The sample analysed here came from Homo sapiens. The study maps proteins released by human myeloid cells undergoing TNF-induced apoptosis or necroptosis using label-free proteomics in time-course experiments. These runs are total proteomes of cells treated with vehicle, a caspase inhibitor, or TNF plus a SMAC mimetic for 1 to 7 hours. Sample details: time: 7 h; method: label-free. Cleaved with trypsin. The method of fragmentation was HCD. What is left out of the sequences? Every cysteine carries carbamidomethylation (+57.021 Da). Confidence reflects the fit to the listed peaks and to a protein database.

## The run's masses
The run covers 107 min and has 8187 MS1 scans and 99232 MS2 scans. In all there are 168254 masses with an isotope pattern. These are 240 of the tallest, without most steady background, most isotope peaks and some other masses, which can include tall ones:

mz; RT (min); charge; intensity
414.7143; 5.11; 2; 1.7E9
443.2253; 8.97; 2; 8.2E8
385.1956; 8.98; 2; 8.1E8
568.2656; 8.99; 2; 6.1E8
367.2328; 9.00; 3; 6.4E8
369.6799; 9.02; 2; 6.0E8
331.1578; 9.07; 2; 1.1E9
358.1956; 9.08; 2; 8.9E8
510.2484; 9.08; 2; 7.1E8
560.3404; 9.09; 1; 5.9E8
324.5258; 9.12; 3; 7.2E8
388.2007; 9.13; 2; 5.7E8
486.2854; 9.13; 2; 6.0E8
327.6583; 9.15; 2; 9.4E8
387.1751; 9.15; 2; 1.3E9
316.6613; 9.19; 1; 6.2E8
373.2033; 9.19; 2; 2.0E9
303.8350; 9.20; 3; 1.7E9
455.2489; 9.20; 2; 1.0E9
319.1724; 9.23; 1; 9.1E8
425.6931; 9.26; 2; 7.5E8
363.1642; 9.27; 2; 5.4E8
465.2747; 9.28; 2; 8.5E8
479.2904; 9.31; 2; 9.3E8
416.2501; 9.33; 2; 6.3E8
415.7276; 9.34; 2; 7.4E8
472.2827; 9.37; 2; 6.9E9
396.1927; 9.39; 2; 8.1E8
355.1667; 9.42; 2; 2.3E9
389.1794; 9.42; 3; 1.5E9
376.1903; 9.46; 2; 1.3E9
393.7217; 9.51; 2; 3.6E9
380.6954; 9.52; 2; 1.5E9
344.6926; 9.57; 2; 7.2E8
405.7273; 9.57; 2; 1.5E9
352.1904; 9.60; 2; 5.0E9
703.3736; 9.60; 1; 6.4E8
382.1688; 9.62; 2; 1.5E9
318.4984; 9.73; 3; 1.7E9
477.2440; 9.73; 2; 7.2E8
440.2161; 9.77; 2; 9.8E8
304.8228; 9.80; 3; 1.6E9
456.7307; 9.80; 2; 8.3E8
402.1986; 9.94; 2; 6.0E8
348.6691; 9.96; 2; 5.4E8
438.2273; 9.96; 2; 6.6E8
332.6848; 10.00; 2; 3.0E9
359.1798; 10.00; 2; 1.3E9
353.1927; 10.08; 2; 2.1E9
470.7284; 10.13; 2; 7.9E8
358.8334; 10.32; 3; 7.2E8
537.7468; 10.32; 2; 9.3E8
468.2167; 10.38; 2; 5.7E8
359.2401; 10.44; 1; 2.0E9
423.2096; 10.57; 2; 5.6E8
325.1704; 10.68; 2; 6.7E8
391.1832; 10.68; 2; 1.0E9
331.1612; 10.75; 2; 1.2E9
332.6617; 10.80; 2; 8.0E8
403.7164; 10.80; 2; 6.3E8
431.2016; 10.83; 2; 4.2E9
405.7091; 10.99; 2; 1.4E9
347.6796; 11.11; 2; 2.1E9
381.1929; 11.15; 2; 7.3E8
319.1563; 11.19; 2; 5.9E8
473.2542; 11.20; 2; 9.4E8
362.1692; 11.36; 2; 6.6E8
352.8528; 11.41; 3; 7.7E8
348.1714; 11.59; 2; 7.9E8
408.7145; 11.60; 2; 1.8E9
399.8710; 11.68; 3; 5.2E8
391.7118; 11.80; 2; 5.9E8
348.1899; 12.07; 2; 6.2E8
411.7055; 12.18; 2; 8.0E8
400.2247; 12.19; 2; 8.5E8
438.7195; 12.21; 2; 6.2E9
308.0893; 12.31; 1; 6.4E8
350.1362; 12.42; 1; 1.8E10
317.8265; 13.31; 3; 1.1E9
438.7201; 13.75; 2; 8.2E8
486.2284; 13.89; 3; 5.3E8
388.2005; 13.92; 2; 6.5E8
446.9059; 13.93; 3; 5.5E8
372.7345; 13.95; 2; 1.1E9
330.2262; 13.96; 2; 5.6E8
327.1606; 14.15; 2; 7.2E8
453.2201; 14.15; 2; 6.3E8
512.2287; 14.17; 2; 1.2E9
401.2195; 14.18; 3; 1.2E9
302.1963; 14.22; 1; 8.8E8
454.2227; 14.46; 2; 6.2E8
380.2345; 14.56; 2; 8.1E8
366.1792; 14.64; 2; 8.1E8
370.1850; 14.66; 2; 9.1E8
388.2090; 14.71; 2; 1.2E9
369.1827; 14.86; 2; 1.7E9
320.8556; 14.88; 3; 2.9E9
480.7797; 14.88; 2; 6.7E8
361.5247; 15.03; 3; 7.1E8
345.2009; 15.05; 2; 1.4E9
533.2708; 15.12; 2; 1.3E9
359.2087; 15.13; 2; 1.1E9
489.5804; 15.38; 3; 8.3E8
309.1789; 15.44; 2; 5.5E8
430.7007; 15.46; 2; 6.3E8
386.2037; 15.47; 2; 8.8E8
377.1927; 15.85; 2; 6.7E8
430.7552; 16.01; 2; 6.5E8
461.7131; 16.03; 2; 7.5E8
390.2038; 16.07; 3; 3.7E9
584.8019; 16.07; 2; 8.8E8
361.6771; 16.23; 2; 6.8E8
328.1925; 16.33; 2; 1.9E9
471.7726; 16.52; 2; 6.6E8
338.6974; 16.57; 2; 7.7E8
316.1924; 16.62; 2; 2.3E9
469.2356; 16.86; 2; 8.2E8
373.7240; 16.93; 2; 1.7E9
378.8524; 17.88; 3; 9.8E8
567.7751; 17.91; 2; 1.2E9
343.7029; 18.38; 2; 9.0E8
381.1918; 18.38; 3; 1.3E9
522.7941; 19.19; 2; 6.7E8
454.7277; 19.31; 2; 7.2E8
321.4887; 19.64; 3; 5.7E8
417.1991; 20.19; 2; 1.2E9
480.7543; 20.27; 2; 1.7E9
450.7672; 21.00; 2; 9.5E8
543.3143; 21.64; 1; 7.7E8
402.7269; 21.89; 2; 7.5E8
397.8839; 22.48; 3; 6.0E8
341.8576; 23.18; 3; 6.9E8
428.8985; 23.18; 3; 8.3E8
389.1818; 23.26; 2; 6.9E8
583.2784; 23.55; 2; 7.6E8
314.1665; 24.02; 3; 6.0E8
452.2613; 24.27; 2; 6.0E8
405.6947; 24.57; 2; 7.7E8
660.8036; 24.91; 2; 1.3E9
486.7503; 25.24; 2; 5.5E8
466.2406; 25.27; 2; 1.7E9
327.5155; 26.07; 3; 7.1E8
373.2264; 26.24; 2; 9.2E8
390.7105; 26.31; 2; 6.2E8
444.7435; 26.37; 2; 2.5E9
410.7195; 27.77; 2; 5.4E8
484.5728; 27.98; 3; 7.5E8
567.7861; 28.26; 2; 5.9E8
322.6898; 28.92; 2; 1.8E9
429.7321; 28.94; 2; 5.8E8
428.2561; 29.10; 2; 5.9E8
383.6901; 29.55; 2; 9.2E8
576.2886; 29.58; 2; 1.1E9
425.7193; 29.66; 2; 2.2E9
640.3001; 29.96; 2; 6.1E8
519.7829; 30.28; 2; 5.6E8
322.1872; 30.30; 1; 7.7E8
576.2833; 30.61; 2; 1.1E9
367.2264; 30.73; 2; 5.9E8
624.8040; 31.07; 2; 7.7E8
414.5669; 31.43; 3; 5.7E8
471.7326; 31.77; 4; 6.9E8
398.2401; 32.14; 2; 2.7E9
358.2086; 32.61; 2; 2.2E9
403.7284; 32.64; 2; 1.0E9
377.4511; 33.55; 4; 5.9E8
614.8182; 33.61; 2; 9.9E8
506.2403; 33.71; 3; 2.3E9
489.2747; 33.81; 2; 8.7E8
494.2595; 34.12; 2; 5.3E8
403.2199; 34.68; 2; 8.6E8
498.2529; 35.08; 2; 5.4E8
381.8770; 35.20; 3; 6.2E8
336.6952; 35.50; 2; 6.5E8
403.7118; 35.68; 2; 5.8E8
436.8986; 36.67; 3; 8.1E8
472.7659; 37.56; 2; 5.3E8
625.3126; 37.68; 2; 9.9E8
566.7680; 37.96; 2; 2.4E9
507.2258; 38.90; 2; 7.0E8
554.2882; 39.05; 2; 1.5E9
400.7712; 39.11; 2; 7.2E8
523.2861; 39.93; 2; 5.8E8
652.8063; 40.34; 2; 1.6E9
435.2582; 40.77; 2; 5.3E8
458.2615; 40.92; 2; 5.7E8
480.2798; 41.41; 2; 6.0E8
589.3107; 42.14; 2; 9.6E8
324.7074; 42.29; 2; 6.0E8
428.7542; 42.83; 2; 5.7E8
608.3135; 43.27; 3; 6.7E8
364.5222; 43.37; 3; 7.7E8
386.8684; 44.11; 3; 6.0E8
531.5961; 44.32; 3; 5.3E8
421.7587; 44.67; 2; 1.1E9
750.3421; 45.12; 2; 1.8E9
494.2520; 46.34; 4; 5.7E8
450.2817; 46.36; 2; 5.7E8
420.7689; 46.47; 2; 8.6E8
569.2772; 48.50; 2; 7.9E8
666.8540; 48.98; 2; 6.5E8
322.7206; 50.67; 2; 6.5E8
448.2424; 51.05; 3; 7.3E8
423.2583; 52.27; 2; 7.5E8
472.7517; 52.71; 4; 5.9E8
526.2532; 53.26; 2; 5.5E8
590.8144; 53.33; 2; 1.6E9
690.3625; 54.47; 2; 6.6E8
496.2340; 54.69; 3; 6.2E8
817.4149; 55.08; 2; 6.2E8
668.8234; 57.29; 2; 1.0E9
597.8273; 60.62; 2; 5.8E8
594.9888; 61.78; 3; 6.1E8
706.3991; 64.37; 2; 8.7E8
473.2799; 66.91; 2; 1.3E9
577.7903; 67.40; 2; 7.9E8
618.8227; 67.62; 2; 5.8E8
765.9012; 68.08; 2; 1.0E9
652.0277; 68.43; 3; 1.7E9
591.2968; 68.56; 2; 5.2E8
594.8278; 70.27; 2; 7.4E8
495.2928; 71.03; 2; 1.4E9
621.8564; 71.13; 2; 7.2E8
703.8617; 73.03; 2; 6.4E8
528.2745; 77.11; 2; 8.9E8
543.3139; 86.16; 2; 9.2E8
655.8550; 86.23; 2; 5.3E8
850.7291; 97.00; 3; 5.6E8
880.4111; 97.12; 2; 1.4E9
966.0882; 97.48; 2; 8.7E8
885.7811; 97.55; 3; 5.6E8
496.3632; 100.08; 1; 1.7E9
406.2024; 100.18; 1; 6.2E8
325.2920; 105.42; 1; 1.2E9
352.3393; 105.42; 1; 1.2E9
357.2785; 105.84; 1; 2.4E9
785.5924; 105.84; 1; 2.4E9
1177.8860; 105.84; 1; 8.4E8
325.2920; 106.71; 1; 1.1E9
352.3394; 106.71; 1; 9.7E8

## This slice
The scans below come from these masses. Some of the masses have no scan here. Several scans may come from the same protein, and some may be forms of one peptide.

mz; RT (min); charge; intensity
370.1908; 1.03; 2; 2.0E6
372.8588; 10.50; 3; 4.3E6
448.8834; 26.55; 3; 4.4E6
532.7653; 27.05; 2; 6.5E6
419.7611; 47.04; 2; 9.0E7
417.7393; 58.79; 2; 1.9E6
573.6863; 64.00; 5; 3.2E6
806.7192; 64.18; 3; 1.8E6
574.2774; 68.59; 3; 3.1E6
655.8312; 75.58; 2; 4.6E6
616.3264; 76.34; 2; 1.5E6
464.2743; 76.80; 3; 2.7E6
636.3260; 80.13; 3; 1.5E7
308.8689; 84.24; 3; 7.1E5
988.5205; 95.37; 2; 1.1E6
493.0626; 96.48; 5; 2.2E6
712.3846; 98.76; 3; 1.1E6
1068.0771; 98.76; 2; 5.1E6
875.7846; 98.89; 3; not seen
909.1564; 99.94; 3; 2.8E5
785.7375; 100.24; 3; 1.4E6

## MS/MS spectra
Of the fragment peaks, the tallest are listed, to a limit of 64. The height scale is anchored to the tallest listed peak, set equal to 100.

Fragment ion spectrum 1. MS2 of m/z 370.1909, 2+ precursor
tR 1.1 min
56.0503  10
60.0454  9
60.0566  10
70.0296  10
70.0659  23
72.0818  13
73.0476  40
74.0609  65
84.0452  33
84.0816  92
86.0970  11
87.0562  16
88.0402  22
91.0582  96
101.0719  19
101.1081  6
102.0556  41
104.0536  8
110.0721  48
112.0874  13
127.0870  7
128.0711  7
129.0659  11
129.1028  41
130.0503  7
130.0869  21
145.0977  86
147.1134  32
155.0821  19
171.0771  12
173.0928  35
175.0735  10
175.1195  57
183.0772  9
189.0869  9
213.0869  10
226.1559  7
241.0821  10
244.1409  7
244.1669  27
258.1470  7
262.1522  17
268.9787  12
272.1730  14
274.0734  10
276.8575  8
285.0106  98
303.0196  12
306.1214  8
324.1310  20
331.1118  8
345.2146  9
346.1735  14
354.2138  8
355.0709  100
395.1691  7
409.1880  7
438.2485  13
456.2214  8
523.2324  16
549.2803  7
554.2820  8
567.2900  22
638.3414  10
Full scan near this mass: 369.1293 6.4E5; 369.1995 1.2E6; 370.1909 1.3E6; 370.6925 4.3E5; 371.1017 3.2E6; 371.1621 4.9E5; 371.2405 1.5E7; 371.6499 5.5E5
Possible peptides:
* TAEGHPK (fairly high, 90%)
From: RNA-binding protein 34 (RBM34, P42696)
Explained peaks:
imm. P: 70.07
a_1: 74.06
imm. E-H2O: 84.05
imm. K-NH3: 84.08
imm. K: 101.11
imm. E: 102.06
imm. H: 110.07
y_1-H2O: 129.10
y_1-NH3: 130.09
a_2: 145.10
y_1: 147.11
b_2-H2O: 155.08
b_2: 173.09
y_2-H2O: 226.16
y_2: 244.17
int(EGH-H2O): 306.12
int(EGH): 324.13
int(AEGH): 395.17
y_4: 438.25
y_5-H2O: 549.28
y_5: 567.29

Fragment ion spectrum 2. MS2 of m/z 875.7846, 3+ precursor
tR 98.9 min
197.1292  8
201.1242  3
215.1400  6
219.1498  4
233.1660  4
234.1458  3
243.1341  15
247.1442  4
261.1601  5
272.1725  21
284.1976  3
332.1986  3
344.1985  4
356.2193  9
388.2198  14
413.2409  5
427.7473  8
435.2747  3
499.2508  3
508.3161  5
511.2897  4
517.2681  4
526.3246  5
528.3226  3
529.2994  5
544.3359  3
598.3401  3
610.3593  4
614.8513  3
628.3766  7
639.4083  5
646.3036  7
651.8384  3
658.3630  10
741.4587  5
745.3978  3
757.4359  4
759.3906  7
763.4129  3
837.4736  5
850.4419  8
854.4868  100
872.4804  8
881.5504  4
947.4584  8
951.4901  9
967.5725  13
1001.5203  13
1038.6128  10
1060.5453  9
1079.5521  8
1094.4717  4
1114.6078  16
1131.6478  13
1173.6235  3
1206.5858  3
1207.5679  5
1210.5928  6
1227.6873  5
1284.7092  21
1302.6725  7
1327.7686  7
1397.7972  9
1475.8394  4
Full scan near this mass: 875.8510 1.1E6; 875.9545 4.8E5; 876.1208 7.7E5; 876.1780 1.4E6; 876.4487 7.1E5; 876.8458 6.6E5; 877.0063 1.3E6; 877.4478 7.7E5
Possible peptides:
* NRDVLFSDLIELMQTSEQAFLR (fairly high, 90%)
From: Unconventional myosin-If (MYO1F, O00160)
Explained peaks:
y_3: 435.27
b_5: 598.34
b_11++: 651.84
b_6: 745.40
y_6: 763.41
y_7: 850.44
b_8: 947.46
y_8: 951.49
b_9: 1060.55
y_9: 1079.55
b_10: 1173.62
y_10: 1210.59
b_11: 1302.67

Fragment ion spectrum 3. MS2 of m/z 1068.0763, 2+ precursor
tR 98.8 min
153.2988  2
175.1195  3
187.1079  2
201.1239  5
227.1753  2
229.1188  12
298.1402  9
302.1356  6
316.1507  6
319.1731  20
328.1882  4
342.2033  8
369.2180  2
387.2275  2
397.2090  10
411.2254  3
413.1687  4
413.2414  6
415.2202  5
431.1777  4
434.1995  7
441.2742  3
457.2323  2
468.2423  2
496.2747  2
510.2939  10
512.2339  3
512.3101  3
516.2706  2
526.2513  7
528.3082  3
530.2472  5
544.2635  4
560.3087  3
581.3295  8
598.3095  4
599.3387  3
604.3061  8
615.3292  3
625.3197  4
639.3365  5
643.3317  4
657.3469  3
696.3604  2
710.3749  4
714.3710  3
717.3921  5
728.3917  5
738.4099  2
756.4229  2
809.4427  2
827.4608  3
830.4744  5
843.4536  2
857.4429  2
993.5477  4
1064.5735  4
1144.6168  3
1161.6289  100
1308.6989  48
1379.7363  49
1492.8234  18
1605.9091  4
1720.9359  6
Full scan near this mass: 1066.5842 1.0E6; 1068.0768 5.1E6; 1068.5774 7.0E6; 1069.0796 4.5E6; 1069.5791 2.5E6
Possible peptides:
* VESVDLLAFPAYLLGIDSGR (high, 99%)
From: Unconventional myosin-If (MYO1F, O00160)
Explained peaks:
y_1: 175.12
int(SV): 187.11
a_2: 201.12
int(LL): 227.18
b_2: 229.12
b_3-H2O: 298.14
int(SVD): 302.14
b_3: 316.15
y_3: 319.17
int(VDL): 328.19
int(DLL): 342.20
a_4: 387.23
b_4-H2O: 397.21
int(DLLA): 413.24
b_4: 415.22
int(ESVD): 431.18
y_4: 434.20
int(VDLL): 441.27
b_5-H2O: 512.23
b_5: 530.25
y_6: 604.31
b_6-H2O: 625.32
b_6: 643.33
y_7: 717.39
b_7-H2O: 738.41
b_7: 756.42
b_8-H2O: 809.44
b_8: 827.46
y_8: 830.47
y_9: 993.55
y_10: 1064.57
y_11: 1161.63
y_12: 1308.70
y_13: 1379.74
y_14: 1492.82
y_15: 1605.91
y_16: 1720.94

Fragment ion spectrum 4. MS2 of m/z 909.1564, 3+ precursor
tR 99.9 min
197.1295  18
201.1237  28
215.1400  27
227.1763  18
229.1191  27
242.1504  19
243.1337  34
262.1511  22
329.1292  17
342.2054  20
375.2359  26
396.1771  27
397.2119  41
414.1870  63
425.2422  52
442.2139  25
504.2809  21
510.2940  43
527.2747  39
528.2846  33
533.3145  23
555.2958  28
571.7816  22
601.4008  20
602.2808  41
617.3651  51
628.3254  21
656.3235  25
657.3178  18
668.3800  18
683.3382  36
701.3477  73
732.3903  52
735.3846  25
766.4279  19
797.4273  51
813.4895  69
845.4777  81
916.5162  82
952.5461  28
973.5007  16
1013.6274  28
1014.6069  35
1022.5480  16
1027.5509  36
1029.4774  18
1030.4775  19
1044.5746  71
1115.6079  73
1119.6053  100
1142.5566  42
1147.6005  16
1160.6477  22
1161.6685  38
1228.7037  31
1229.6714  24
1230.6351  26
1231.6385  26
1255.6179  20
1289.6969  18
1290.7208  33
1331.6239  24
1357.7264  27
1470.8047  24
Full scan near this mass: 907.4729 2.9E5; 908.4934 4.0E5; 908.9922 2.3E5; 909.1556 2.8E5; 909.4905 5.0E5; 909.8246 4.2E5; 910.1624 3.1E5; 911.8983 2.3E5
Possible peptides:
* VGATDSAVPCALLLELAQALDLELSR (high, 99%)
From: Glutaminyl-peptide cyclotransferase-like protein (QPCTL, Q9NXS2)
Explained peaks:
y_2: 262.15
int(PCA): 329.13
int(LDL): 342.21
y_3: 375.24
int(PCAL): 442.21
y_4: 504.28
int(PCALL): 555.30
b_7: 602.28
y_5: 617.37
int(PCALLL): 668.38
b_8-H2O: 683.34
b_8: 701.35
y_6: 732.39
y_7: 845.48
y_8: 916.52
y_9-NH3: 1027.55
b_11: 1029.48
b_11 M+1: 1030.48
y_9: 1044.57
y_10: 1115.61
b_12: 1142.56
y_11: 1228.70
y_12: 1357.73
y_13: 1470.80

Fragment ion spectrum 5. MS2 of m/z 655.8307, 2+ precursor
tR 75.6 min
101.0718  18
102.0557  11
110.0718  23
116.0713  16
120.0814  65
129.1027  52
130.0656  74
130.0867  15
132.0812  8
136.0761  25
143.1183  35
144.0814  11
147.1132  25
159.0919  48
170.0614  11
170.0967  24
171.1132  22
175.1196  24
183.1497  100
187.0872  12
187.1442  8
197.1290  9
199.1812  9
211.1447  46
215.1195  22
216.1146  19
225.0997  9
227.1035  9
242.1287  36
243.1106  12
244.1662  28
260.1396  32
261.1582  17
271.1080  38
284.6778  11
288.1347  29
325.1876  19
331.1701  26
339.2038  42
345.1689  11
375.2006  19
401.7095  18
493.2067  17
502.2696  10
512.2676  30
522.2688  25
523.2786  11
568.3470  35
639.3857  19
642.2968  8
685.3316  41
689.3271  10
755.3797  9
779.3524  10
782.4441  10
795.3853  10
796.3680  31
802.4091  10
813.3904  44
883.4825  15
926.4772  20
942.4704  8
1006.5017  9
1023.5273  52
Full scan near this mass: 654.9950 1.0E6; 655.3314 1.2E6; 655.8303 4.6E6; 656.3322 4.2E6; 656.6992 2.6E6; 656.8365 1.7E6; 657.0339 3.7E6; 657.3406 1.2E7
Possible peptides:
* WTPIQYFNNK (high, 99%)
From: Unconventional myosin-If (MYO1F, O00160)
Explained peaks:
imm. Q: 101.07
imm. F: 120.08
y_1-H2O: 129.10
y_1-NH3: 130.09
imm. Y: 136.08
y_1: 147.11
imm. W: 159.09
a_2: 260.14
y_2: 261.16
b_2: 288.13
int(PIQ): 339.20
y_3: 375.20
int(PIQY): 502.27
y_8++: 512.27
y_4: 522.27
y_5: 685.33
y_6-NH3: 796.37
y_6: 813.39
y_7: 926.48
y_8-NH3: 1006.50
y_8: 1023.53

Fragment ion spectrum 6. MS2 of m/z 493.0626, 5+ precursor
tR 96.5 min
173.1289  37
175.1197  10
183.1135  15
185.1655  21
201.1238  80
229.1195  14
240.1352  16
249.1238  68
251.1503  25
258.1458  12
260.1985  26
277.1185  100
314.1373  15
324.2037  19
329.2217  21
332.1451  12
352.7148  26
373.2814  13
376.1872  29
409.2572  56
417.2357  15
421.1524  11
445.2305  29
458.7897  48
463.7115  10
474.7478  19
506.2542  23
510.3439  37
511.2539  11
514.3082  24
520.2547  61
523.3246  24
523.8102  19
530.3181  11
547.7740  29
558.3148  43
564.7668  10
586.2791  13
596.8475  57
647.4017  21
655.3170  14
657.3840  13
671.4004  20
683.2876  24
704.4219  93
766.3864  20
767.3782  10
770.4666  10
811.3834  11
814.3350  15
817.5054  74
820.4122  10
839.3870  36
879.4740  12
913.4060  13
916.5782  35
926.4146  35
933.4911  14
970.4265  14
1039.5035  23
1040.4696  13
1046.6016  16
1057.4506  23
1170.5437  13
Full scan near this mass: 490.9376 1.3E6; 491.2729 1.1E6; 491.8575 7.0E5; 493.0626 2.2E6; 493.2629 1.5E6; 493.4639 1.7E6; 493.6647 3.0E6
Possible peptides:
* ISGVNGTHICMVFEVLGHHLLK (high, 99%)
From: SRSF protein kinase 1 (SRPK1, Q96SB4)
Explained peaks:
a_2: 173.13
b_2-H2O: 183.11
b_2: 201.12
int(EV): 229.12
b_3-H2O: 240.14
int(FE-CO): 249.12
int(HI): 251.15
b_3: 258.15
y_2: 260.20
int(FE): 277.12
y_5++: 324.20
int(GHH): 332.15
y_6++: 352.71
y_3: 373.28
int(VFE): 376.19
y_7++: 409.26
int(LGHH): 445.23
y_8++: 458.79
y_4: 510.34
b_6-NH3: 511.25
y_9-H2O++: 514.31
b_10++: 520.25
y_10++: 596.85
y_5: 647.40
y_6: 704.42
b_8: 766.39
y_7: 817.51
b_9: 879.47
y_8: 916.58
b_10: 1039.50
b_11: 1170.54

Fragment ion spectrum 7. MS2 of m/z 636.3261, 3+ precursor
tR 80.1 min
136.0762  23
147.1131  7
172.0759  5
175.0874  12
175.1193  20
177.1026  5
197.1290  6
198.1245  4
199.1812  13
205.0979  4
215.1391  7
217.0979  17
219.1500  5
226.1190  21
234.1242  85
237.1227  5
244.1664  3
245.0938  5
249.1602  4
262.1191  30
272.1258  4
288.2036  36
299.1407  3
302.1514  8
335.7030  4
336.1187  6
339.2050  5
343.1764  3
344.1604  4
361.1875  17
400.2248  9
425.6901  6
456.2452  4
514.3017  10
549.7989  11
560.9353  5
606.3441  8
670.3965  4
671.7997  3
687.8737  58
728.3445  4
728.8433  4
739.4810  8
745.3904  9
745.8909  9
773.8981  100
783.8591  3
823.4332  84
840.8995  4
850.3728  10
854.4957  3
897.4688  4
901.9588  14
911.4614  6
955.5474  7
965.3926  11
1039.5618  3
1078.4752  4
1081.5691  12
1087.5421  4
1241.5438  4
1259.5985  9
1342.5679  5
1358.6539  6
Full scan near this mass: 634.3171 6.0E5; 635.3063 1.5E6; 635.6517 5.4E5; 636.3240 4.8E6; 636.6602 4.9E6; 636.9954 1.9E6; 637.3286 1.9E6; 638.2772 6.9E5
Possible peptides:
* NFVGDYLGLEERPELR (high, 99%)
From: Unconventional myosin-If (MYO1F, O00160)
Explained peaks:
imm. Y: 136.08
y_1: 175.12
a_2: 234.12
b_2-NH3: 245.09
b_2: 262.12
int(VGD): 272.13
y_2: 288.20
y_5++: 335.70
int(GDY): 336.12
b_3-H2O: 343.18
b_3-NH3: 344.16
b_3: 361.19
y_6++: 400.22
y_4: 514.30
y_9++: 549.80
y_10++: 606.34
y_5: 670.40
y_11++: 687.87
y_12++: 745.39
y_12++ M+1: 745.89
y_13++: 773.90
y_14++: 823.43
y_7-NH3: 911.46
y_9-NH3: 1081.57

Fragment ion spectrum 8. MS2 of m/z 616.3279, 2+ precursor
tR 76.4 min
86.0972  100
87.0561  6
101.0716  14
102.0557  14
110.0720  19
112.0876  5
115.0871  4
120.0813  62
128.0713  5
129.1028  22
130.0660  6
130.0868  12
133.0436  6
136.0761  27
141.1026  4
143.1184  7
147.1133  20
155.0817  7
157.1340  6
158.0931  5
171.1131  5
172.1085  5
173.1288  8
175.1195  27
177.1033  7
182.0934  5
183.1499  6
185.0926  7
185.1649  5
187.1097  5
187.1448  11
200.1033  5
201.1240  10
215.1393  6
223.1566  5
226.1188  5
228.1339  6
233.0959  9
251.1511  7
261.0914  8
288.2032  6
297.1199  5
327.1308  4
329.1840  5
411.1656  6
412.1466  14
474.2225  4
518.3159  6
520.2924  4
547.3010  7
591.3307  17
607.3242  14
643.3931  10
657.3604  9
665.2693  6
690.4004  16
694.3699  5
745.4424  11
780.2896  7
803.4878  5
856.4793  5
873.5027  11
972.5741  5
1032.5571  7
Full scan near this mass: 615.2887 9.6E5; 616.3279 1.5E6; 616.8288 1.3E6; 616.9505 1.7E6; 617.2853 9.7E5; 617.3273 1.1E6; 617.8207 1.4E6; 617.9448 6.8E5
Possible peptides:
* QANDLVATLMR (high, 99%)
From: Unconventional myosin-If (MYO1F, O00160)
Explained peaks:
imm. L/I: 86.10
imm. N: 87.06
a_1: 101.07
imm. R-NH3: 112.09
y_1-NH3: 158.09
a_2: 172.11
y_1: 175.12
b_2-H2O: 182.09
b_2: 200.10
b_3-NH3: 297.12
b_4-H2O: 411.17
b_4-NH3: 412.15
y_4: 520.29
y_5: 591.33
parent-H2O++: 607.32
y_6: 690.40
y_7: 803.49
y_9: 1032.56

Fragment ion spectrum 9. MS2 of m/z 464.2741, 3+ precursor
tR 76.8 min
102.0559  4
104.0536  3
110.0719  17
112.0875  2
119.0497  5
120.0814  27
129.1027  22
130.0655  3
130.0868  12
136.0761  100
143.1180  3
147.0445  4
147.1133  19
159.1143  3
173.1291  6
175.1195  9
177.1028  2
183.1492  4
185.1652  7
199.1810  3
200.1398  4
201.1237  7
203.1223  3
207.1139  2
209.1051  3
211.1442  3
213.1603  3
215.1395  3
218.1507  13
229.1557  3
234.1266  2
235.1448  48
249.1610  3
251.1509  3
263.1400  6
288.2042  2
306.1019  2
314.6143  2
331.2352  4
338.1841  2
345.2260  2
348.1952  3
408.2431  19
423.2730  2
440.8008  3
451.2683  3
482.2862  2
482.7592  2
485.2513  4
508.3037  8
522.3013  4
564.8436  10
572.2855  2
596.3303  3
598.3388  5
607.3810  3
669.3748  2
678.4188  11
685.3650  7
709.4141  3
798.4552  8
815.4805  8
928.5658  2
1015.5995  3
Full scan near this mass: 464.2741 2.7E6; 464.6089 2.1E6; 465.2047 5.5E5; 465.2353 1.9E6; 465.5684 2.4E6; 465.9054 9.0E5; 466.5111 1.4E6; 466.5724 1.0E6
Possible peptides:
* YVLSLHAYIIAK (high, 99%)
From: Receptor-type tyrosine-protein phosphatase C (PTPRC, P08575)
Explained peaks:
imm. H: 110.07
y_1-H2O: 129.10
y_1-NH3: 130.09
imm. Y: 136.08
y_1: 147.11
int(VL-CO): 185.17
y_2-H2O: 200.14
y_2-NH3: 201.12
int(HA): 209.11
int(VL): 213.16
y_2: 218.15
a_2: 235.14
int(LH): 251.15
b_2: 263.14
y_3: 331.24
int(SLH): 338.18
b_6-H2O++: 348.20
y_7++: 408.24
int(LSLH): 451.27
int(LHAY): 485.25
y_9++: 508.30
y_10++: 564.84
y_5: 607.38
y_6: 678.42
y_7-NH3: 798.46
y_7: 815.48
y_8: 928.57
y_9: 1015.60

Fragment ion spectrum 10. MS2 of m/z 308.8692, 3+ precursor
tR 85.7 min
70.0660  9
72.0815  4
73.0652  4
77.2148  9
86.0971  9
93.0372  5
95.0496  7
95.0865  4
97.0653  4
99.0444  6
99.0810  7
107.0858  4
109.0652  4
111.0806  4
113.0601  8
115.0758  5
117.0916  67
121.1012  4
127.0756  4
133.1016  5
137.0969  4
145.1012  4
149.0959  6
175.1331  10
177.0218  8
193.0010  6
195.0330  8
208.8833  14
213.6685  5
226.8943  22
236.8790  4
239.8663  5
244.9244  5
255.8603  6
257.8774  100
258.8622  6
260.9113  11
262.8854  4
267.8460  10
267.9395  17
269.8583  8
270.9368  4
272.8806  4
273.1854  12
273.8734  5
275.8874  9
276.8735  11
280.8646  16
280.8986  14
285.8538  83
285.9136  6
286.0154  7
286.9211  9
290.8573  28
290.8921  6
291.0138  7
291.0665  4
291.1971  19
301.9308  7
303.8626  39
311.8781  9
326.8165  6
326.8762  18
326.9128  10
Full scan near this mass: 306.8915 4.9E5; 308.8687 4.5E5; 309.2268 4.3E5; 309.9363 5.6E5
Possible peptides: unknown

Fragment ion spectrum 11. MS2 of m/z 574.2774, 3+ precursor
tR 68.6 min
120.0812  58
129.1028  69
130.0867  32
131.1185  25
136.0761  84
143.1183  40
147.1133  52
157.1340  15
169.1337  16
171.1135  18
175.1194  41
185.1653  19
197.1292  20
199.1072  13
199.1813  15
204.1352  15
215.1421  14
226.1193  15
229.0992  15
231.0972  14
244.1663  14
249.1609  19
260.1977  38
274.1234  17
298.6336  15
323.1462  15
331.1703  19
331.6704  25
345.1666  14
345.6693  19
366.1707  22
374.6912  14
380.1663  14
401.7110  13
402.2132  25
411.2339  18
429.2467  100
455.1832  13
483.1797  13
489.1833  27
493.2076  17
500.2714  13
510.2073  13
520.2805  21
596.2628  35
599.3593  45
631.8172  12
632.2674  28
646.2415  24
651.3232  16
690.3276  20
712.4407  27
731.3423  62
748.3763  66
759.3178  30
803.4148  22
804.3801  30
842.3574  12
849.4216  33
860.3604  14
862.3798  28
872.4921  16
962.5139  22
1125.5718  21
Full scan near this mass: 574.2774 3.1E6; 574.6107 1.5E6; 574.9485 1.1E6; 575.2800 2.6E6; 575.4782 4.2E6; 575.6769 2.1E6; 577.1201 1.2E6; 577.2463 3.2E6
Possible peptides:
* ICANHYITPMMELK (high, 99%)
From: Ran-specific GTPase-activating protein (RANBP1, P43487)
Explained peaks:
y_1-H2O: 129.10
y_1-NH3: 130.09
imm. Y: 136.08
y_1: 147.11
y_2: 260.20
b_2: 274.12
b_5++: 298.63
int(ANH): 323.15
y_6++: 374.69
b_6++: 380.17
int(CANH): 483.18
int(PMME): 489.18
y_4: 520.28
b_5: 596.26
y_10++: 631.82
y_5: 651.32
y_6-NH3: 731.34
y_6: 748.38
b_6: 759.32
y_13++: 804.38
y_7: 849.42
y_8: 962.51
y_9: 1125.57

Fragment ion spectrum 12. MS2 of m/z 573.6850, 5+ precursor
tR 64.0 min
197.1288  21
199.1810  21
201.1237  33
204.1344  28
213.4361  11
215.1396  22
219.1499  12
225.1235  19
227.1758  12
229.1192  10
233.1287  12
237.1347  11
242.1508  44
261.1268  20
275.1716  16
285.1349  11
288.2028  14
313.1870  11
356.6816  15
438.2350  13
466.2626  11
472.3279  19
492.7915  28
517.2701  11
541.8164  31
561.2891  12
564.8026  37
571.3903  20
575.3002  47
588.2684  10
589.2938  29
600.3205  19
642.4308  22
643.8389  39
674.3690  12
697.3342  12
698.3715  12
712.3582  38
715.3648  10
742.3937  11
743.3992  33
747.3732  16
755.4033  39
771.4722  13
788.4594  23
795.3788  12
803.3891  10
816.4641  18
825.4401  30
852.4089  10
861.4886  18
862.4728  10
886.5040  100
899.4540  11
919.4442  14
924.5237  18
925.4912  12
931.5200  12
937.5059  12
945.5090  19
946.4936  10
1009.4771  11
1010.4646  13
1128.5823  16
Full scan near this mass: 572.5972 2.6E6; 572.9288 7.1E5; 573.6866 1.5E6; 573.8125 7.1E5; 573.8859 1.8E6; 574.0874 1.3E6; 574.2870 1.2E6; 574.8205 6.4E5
Possible peptides:
* LQAAVGTHEHFNSWSAGFVIHHYAGK (fairly high, 90%)
From: Unconventional myosin-If (MYO1F, O00160)
Explained peaks:
y_2: 204.13
b_2-NH3: 225.12
b_2: 242.15
y_3: 275.17
b_3: 313.19
y_6++: 356.68
y_4: 438.24
b_5-NH3: 466.26
y_10++: 564.80
y_5: 575.30
y_11++: 600.32
y_12++: 643.84
y_6: 712.36
y_7: 825.44

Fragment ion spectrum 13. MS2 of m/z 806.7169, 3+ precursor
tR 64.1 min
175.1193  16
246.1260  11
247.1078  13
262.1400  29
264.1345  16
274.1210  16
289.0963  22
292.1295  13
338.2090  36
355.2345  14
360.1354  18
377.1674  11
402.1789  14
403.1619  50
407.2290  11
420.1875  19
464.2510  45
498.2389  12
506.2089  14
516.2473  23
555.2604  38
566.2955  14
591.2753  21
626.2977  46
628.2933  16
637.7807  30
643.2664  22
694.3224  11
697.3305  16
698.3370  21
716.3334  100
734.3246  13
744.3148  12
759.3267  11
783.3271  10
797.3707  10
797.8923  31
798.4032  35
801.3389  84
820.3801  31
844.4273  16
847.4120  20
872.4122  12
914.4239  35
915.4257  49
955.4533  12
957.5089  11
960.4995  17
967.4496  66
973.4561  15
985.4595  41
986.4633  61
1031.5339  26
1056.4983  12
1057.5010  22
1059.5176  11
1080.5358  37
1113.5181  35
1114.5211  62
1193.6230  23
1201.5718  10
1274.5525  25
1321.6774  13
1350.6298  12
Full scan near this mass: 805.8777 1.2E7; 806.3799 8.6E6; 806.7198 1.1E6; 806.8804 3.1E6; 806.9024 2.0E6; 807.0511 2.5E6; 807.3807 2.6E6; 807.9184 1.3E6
Against scan 11, this peptide measures about 697.32 Da heavier. The peaks in common include that scan's b_2 and b_6. Moved by the same mass: that scan's y_1 to 844.43 (y_8 here), y_2 to 957.51 (y_9 here).
Possible peptides:
* ICANHYITPMMELKPNAGSDR (fairly high, 90%)
From: Ran-specific GTPase-activating protein (RANBP1, P43487)
Explained peaks:
y_1: 175.12
a_2: 246.13
b_2: 274.12
y_7: 716.33
b_6: 759.33
y_8: 844.43
b_7: 872.41
b_8-H2O: 955.45
y_9: 957.51
b_8: 973.46
b_19-NH3++: 1056.50
b_20-H2O++: 1113.52

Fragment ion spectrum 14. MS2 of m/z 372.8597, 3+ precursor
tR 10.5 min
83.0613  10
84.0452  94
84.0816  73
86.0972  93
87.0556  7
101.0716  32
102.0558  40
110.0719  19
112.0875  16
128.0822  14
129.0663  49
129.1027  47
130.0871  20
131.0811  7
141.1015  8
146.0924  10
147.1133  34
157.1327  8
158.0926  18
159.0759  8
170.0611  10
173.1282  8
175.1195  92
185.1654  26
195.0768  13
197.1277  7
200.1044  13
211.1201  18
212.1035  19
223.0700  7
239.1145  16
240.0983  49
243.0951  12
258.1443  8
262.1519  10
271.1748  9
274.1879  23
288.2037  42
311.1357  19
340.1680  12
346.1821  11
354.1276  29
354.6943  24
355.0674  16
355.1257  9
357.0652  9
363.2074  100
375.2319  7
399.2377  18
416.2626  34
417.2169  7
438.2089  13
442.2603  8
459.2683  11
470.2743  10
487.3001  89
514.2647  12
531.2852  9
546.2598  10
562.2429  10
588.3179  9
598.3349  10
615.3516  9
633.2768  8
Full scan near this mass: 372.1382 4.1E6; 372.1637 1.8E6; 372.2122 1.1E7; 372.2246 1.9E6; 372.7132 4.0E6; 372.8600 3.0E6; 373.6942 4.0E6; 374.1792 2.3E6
Possible peptides:
* KAELEENQR (medium, 75%)
* other (very low, 25%)
From: Transcriptional regulator ATRX (ATRX, P46100), if the peptide is right
Explained peaks:
imm. E-H2O: 84.05
imm. K-NH3: 84.08
imm. L/I: 86.10
imm. N: 87.06
imm. Q: 101.07
imm. E: 102.06
imm. R-NH3: 112.09
y_1-NH3: 158.09
y_1: 175.12
y_3: 417.22
b_4: 442.26
y_4: 546.26

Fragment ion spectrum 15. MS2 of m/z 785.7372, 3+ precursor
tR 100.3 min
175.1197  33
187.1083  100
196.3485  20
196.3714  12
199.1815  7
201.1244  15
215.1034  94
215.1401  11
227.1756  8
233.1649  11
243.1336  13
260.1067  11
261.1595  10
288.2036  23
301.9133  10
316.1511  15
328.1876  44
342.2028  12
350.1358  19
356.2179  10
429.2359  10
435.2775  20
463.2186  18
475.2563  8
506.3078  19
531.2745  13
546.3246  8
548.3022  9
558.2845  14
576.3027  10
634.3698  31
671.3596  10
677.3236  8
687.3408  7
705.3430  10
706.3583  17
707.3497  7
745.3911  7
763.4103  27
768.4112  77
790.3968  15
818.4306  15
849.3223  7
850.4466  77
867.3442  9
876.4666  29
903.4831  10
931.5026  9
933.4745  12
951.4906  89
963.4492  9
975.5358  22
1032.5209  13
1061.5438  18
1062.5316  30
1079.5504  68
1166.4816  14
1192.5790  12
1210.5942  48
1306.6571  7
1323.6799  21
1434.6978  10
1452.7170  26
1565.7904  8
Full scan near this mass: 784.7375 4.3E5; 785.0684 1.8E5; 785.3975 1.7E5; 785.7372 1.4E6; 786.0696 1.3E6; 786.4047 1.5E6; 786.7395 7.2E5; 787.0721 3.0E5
Against scan 2, the neutral mass is about 270.14 Da lighter. The peaks in common include that scan's y_3, y_6, y_7, y_8, y_9 and y_10. Moved by the same mass: scan 2's b_6 to 475.26 (b_4 here), b_8 to 677.32 (b_6 here), b_9 to 790.40 (b_7 here), b_10 to 903.48 (b_8 here), b_11 to 1032.52 (b_9 here).
Possible peptides:
* DVLFSDLIELMQTSEQAFLR (high, 99%)
From: Unconventional myosin-If (MYO1F, O00160)
Explained peaks:
y_1: 175.12
a_2: 187.11
int(LI-CO): 199.18
b_2: 215.10
int(IE-CO): 215.14
int(LI): 227.18
int(LF-CO): 233.16
int(IE): 243.13
int(MQ): 260.11
int(LF): 261.16
y_2: 288.20
int(SDL): 316.15
b_3: 328.19
int(DLI): 342.20
int(FSD): 350.14
int(LIE): 356.22
int(SDLI): 429.24
y_3: 435.28
int(LFSD): 463.22
b_4: 475.26
y_4: 506.31
y_9-H2O++: 531.27
y_5: 634.37
b_6: 677.32
y_6: 763.41
b_7: 790.40
y_7: 850.45
b_8: 903.48
y_8-H2O: 933.47
y_8: 951.49
b_9: 1032.52
y_9-H2O: 1061.54
y_9-NH3: 1062.53
y_9: 1079.55
y_10-H2O: 1192.58
y_10: 1210.59
y_11-NH3: 1306.66
y_11: 1323.68
y_12-H2O: 1434.70
y_12: 1452.72
y_13: 1565.79

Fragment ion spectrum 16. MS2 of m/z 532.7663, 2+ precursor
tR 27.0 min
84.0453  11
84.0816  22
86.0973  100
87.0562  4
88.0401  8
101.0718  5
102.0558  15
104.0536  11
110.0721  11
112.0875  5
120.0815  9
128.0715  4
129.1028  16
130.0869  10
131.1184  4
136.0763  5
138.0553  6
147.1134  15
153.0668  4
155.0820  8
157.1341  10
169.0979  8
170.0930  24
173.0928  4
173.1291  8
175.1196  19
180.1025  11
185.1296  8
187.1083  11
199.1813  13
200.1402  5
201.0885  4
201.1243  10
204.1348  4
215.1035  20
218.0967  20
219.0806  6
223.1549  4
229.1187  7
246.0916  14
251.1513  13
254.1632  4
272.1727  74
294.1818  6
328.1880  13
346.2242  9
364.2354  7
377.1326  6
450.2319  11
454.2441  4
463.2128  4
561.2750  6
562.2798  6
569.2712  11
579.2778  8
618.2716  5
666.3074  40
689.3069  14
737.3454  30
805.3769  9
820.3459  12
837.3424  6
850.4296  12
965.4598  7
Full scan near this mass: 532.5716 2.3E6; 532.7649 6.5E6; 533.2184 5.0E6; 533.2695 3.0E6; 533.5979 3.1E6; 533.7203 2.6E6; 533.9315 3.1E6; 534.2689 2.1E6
Possible peptides:
* VDLASETSSR (high, 99%)
From: RNA-binding protein 34 (RBM34, P42696)
Explained peaks:
imm. E-H2O: 84.05
imm. L/I: 86.10
imm. D: 88.04
imm. E: 102.06
imm. R-NH3: 112.09
y_1: 175.12
a_2: 187.11
b_2: 215.10
b_3: 328.19
y_4: 450.23
y_5: 579.28
y_6: 666.31
y_7: 737.35
y_8: 850.43
y_9: 965.46
Probably co-isolated: NMMAACDPR (2+, m/z 533.22): b_2 246.09, y_2 272.17, b_3 377.13, y_5 618.27, y_6 689.31, y_7 820.35

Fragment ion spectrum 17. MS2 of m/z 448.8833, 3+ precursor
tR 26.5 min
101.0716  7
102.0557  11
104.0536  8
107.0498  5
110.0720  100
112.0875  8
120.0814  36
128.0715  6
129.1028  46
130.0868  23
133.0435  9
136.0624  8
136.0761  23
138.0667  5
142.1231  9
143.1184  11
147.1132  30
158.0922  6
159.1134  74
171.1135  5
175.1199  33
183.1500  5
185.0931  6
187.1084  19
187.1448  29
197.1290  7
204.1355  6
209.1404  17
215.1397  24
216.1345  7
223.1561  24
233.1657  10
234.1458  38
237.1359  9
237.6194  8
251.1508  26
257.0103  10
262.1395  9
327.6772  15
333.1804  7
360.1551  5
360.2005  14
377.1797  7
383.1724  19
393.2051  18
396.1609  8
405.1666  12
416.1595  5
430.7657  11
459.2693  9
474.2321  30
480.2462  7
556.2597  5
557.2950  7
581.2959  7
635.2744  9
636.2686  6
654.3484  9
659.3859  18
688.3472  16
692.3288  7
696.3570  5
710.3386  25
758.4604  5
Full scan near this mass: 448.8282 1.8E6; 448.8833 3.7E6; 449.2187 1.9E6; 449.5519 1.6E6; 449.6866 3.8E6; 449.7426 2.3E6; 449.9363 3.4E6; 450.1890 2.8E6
Possible peptides:
* HLTLACHYDSK (high, 99%)
From: Glutaminyl-peptide cyclotransferase-like protein (QPCTL, Q9NXS2)
Explained peaks:
imm. H: 110.07
y_1-H2O: 129.10
y_1-NH3: 130.09
imm. C(cam): 133.04
imm. Y: 136.08
y_1: 147.11
y_2-H2O: 216.13
a_2: 223.16
y_2: 234.15
b_2: 251.15
y_6-H2O++: 396.16
y_6++: 405.17
int(HYD): 416.16
b_9++: 556.26
b_6: 696.36

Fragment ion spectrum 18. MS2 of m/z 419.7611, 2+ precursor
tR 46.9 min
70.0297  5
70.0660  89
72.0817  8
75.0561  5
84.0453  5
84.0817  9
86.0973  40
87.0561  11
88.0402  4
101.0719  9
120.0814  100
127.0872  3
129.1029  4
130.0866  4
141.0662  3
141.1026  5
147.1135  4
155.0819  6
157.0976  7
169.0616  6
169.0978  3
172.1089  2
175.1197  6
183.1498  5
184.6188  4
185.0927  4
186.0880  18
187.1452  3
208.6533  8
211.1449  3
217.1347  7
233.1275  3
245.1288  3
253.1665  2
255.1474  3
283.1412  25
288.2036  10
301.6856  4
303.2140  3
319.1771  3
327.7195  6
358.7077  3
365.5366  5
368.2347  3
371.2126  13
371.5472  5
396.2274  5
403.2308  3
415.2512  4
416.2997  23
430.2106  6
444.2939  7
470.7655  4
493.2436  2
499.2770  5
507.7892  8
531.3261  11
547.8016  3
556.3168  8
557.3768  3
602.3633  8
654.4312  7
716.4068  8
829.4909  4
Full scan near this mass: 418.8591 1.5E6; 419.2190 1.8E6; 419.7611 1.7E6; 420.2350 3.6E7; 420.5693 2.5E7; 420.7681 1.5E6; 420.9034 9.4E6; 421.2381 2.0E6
Possible peptides:
* PSPLLVGR (very low, 35%)
* other (medium, 65%)
Explained peaks:
imm. P: 70.07
imm. V: 72.08
imm. L/I: 86.10
a_2: 157.10
y_1: 175.12
b_2: 185.09
y_6++: 327.72
y_4: 444.29
y_5: 557.38
y_6: 654.43
Probably co-isolated: FPGQLNADLRK (3+, m/z 420.23): y_1 147.11, b_2 245.13, y_2 303.21, y_3 416.30, b_4 430.21, y_4 531.33, y_5 602.36, y_6 716.41, y_7 829.49

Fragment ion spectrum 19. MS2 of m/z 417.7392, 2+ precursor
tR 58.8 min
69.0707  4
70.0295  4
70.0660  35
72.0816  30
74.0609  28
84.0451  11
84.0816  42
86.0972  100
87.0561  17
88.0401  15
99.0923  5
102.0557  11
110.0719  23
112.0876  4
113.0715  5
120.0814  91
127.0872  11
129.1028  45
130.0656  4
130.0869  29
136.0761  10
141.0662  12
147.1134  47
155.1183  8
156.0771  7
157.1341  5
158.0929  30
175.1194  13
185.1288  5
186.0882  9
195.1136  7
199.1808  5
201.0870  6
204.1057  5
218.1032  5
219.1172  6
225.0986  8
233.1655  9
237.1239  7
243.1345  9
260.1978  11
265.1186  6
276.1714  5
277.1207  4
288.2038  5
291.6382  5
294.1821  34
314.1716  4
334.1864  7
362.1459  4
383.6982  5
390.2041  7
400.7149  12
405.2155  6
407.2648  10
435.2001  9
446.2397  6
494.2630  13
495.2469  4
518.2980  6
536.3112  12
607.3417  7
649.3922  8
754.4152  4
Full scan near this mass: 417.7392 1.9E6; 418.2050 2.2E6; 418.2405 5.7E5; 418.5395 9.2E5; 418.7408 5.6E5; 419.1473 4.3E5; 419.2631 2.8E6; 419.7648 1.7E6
Possible peptides:
* NALEFIK (high, 99%)
From: C-type lectin domain family 12 member A (CLEC12A, Q5QGZ9)
Explained peaks:
imm. E-H2O: 84.05
imm. K-NH3: 84.08
imm. L/I: 86.10
a_1: 87.06
imm. E: 102.06
imm. F: 120.08
y_1-H2O: 129.10
y_1-NH3: 130.09
y_1: 147.11
int(AL-CO): 157.13
a_2: 158.09
int(AL): 185.13
b_2: 186.09
int(LE): 243.13
y_2: 260.20
int(EF): 277.12
int(ALE): 314.17
int(LEF): 390.20
y_3: 407.26
y_4-H2O: 518.30
y_4: 536.31
y_5: 649.39

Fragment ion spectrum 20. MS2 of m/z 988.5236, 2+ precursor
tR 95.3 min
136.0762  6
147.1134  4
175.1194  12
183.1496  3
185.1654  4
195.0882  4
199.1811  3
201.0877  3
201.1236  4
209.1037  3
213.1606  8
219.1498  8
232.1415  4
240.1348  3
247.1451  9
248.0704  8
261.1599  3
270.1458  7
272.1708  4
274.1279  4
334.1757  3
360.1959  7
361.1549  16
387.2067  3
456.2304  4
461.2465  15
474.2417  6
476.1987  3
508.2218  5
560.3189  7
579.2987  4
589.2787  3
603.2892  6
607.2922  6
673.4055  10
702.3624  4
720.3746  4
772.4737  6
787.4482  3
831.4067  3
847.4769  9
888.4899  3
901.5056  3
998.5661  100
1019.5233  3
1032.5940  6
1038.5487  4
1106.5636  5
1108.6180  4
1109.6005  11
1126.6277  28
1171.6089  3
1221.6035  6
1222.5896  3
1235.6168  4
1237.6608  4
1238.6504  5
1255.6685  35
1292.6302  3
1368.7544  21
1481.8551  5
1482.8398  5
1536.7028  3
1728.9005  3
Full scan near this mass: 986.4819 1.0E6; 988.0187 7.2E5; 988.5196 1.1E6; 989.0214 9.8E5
Possible peptides: no reliable match

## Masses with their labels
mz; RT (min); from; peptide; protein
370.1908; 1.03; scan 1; TAEGHPK; RBM34
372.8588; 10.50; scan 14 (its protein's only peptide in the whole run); KAELEENQR (uncertain); ATRX, if the peptide is right (rests on one peptide)
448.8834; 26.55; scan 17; HLTLACHYDSK; QPCTL
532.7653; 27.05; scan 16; VDLASETSSR; RBM34
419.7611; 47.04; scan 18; PSPLLVGR (only a guess); -
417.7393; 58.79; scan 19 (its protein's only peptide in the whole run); NALEFIK; CLEC12A (rests on one peptide)
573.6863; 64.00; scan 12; LQAAVGTHEHFNSWSAGFVIHHYAGK; MYO1F
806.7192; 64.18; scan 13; ICANHYITPMMELKPNAGSDR; RANBP1
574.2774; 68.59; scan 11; ICANHYITPMMELK; RANBP1
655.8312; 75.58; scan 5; WTPIQYFNNK; MYO1F
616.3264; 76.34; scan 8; QANDLVATLMR; MYO1F
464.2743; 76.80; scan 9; YVLSLHAYIIAK; PTPRC
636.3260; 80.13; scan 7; NFVGDYLGLEERPELR; MYO1F
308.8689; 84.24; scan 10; unknown; -
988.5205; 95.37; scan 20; unknown; -
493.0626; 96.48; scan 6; ISGVNGTHICMVFEVLGHHLLK; SRPK1
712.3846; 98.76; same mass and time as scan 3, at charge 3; VESVDLLAFPAYLLGIDSGR; MYO1F
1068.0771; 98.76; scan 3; VESVDLLAFPAYLLGIDSGR; MYO1F
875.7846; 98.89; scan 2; NRDVLFSDLIELMQTSEQAFLR; MYO1F
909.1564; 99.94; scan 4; VGATDSAVPCALLLELAQALDLELSR; QPCTL
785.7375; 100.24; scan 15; DVLFSDLIELMQTSEQAFLR; MYO1F

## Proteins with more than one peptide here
- Scans 1 and 16: 2 peptides of RNA-binding protein 34 (RBM34, P42696). These scans cover residues 275-284 and 393-399 of its 430 residues.
- Scans 2, 3, 5, 7, 8, 12 and 15: 7 peptides of Unconventional myosin-If (MYO1F, O00160). These scans cover residues 297-316, 433-442, 483-508, 520-541, 566-576 and 738-753 of its 1098 residues.
- Scans 4 and 17: 2 peptides of Glutaminyl-peptide cyclotransferase-like protein (QPCTL, Q9NXS2). These scans cover residues 162-172 and 182-207 of its 382 residues.
- Scans 11 and 13: 2 peptides of Ran-specific GTPase-activating protein (RANBP1, P43487). These scans cover residues 98-118 of its 201 residues.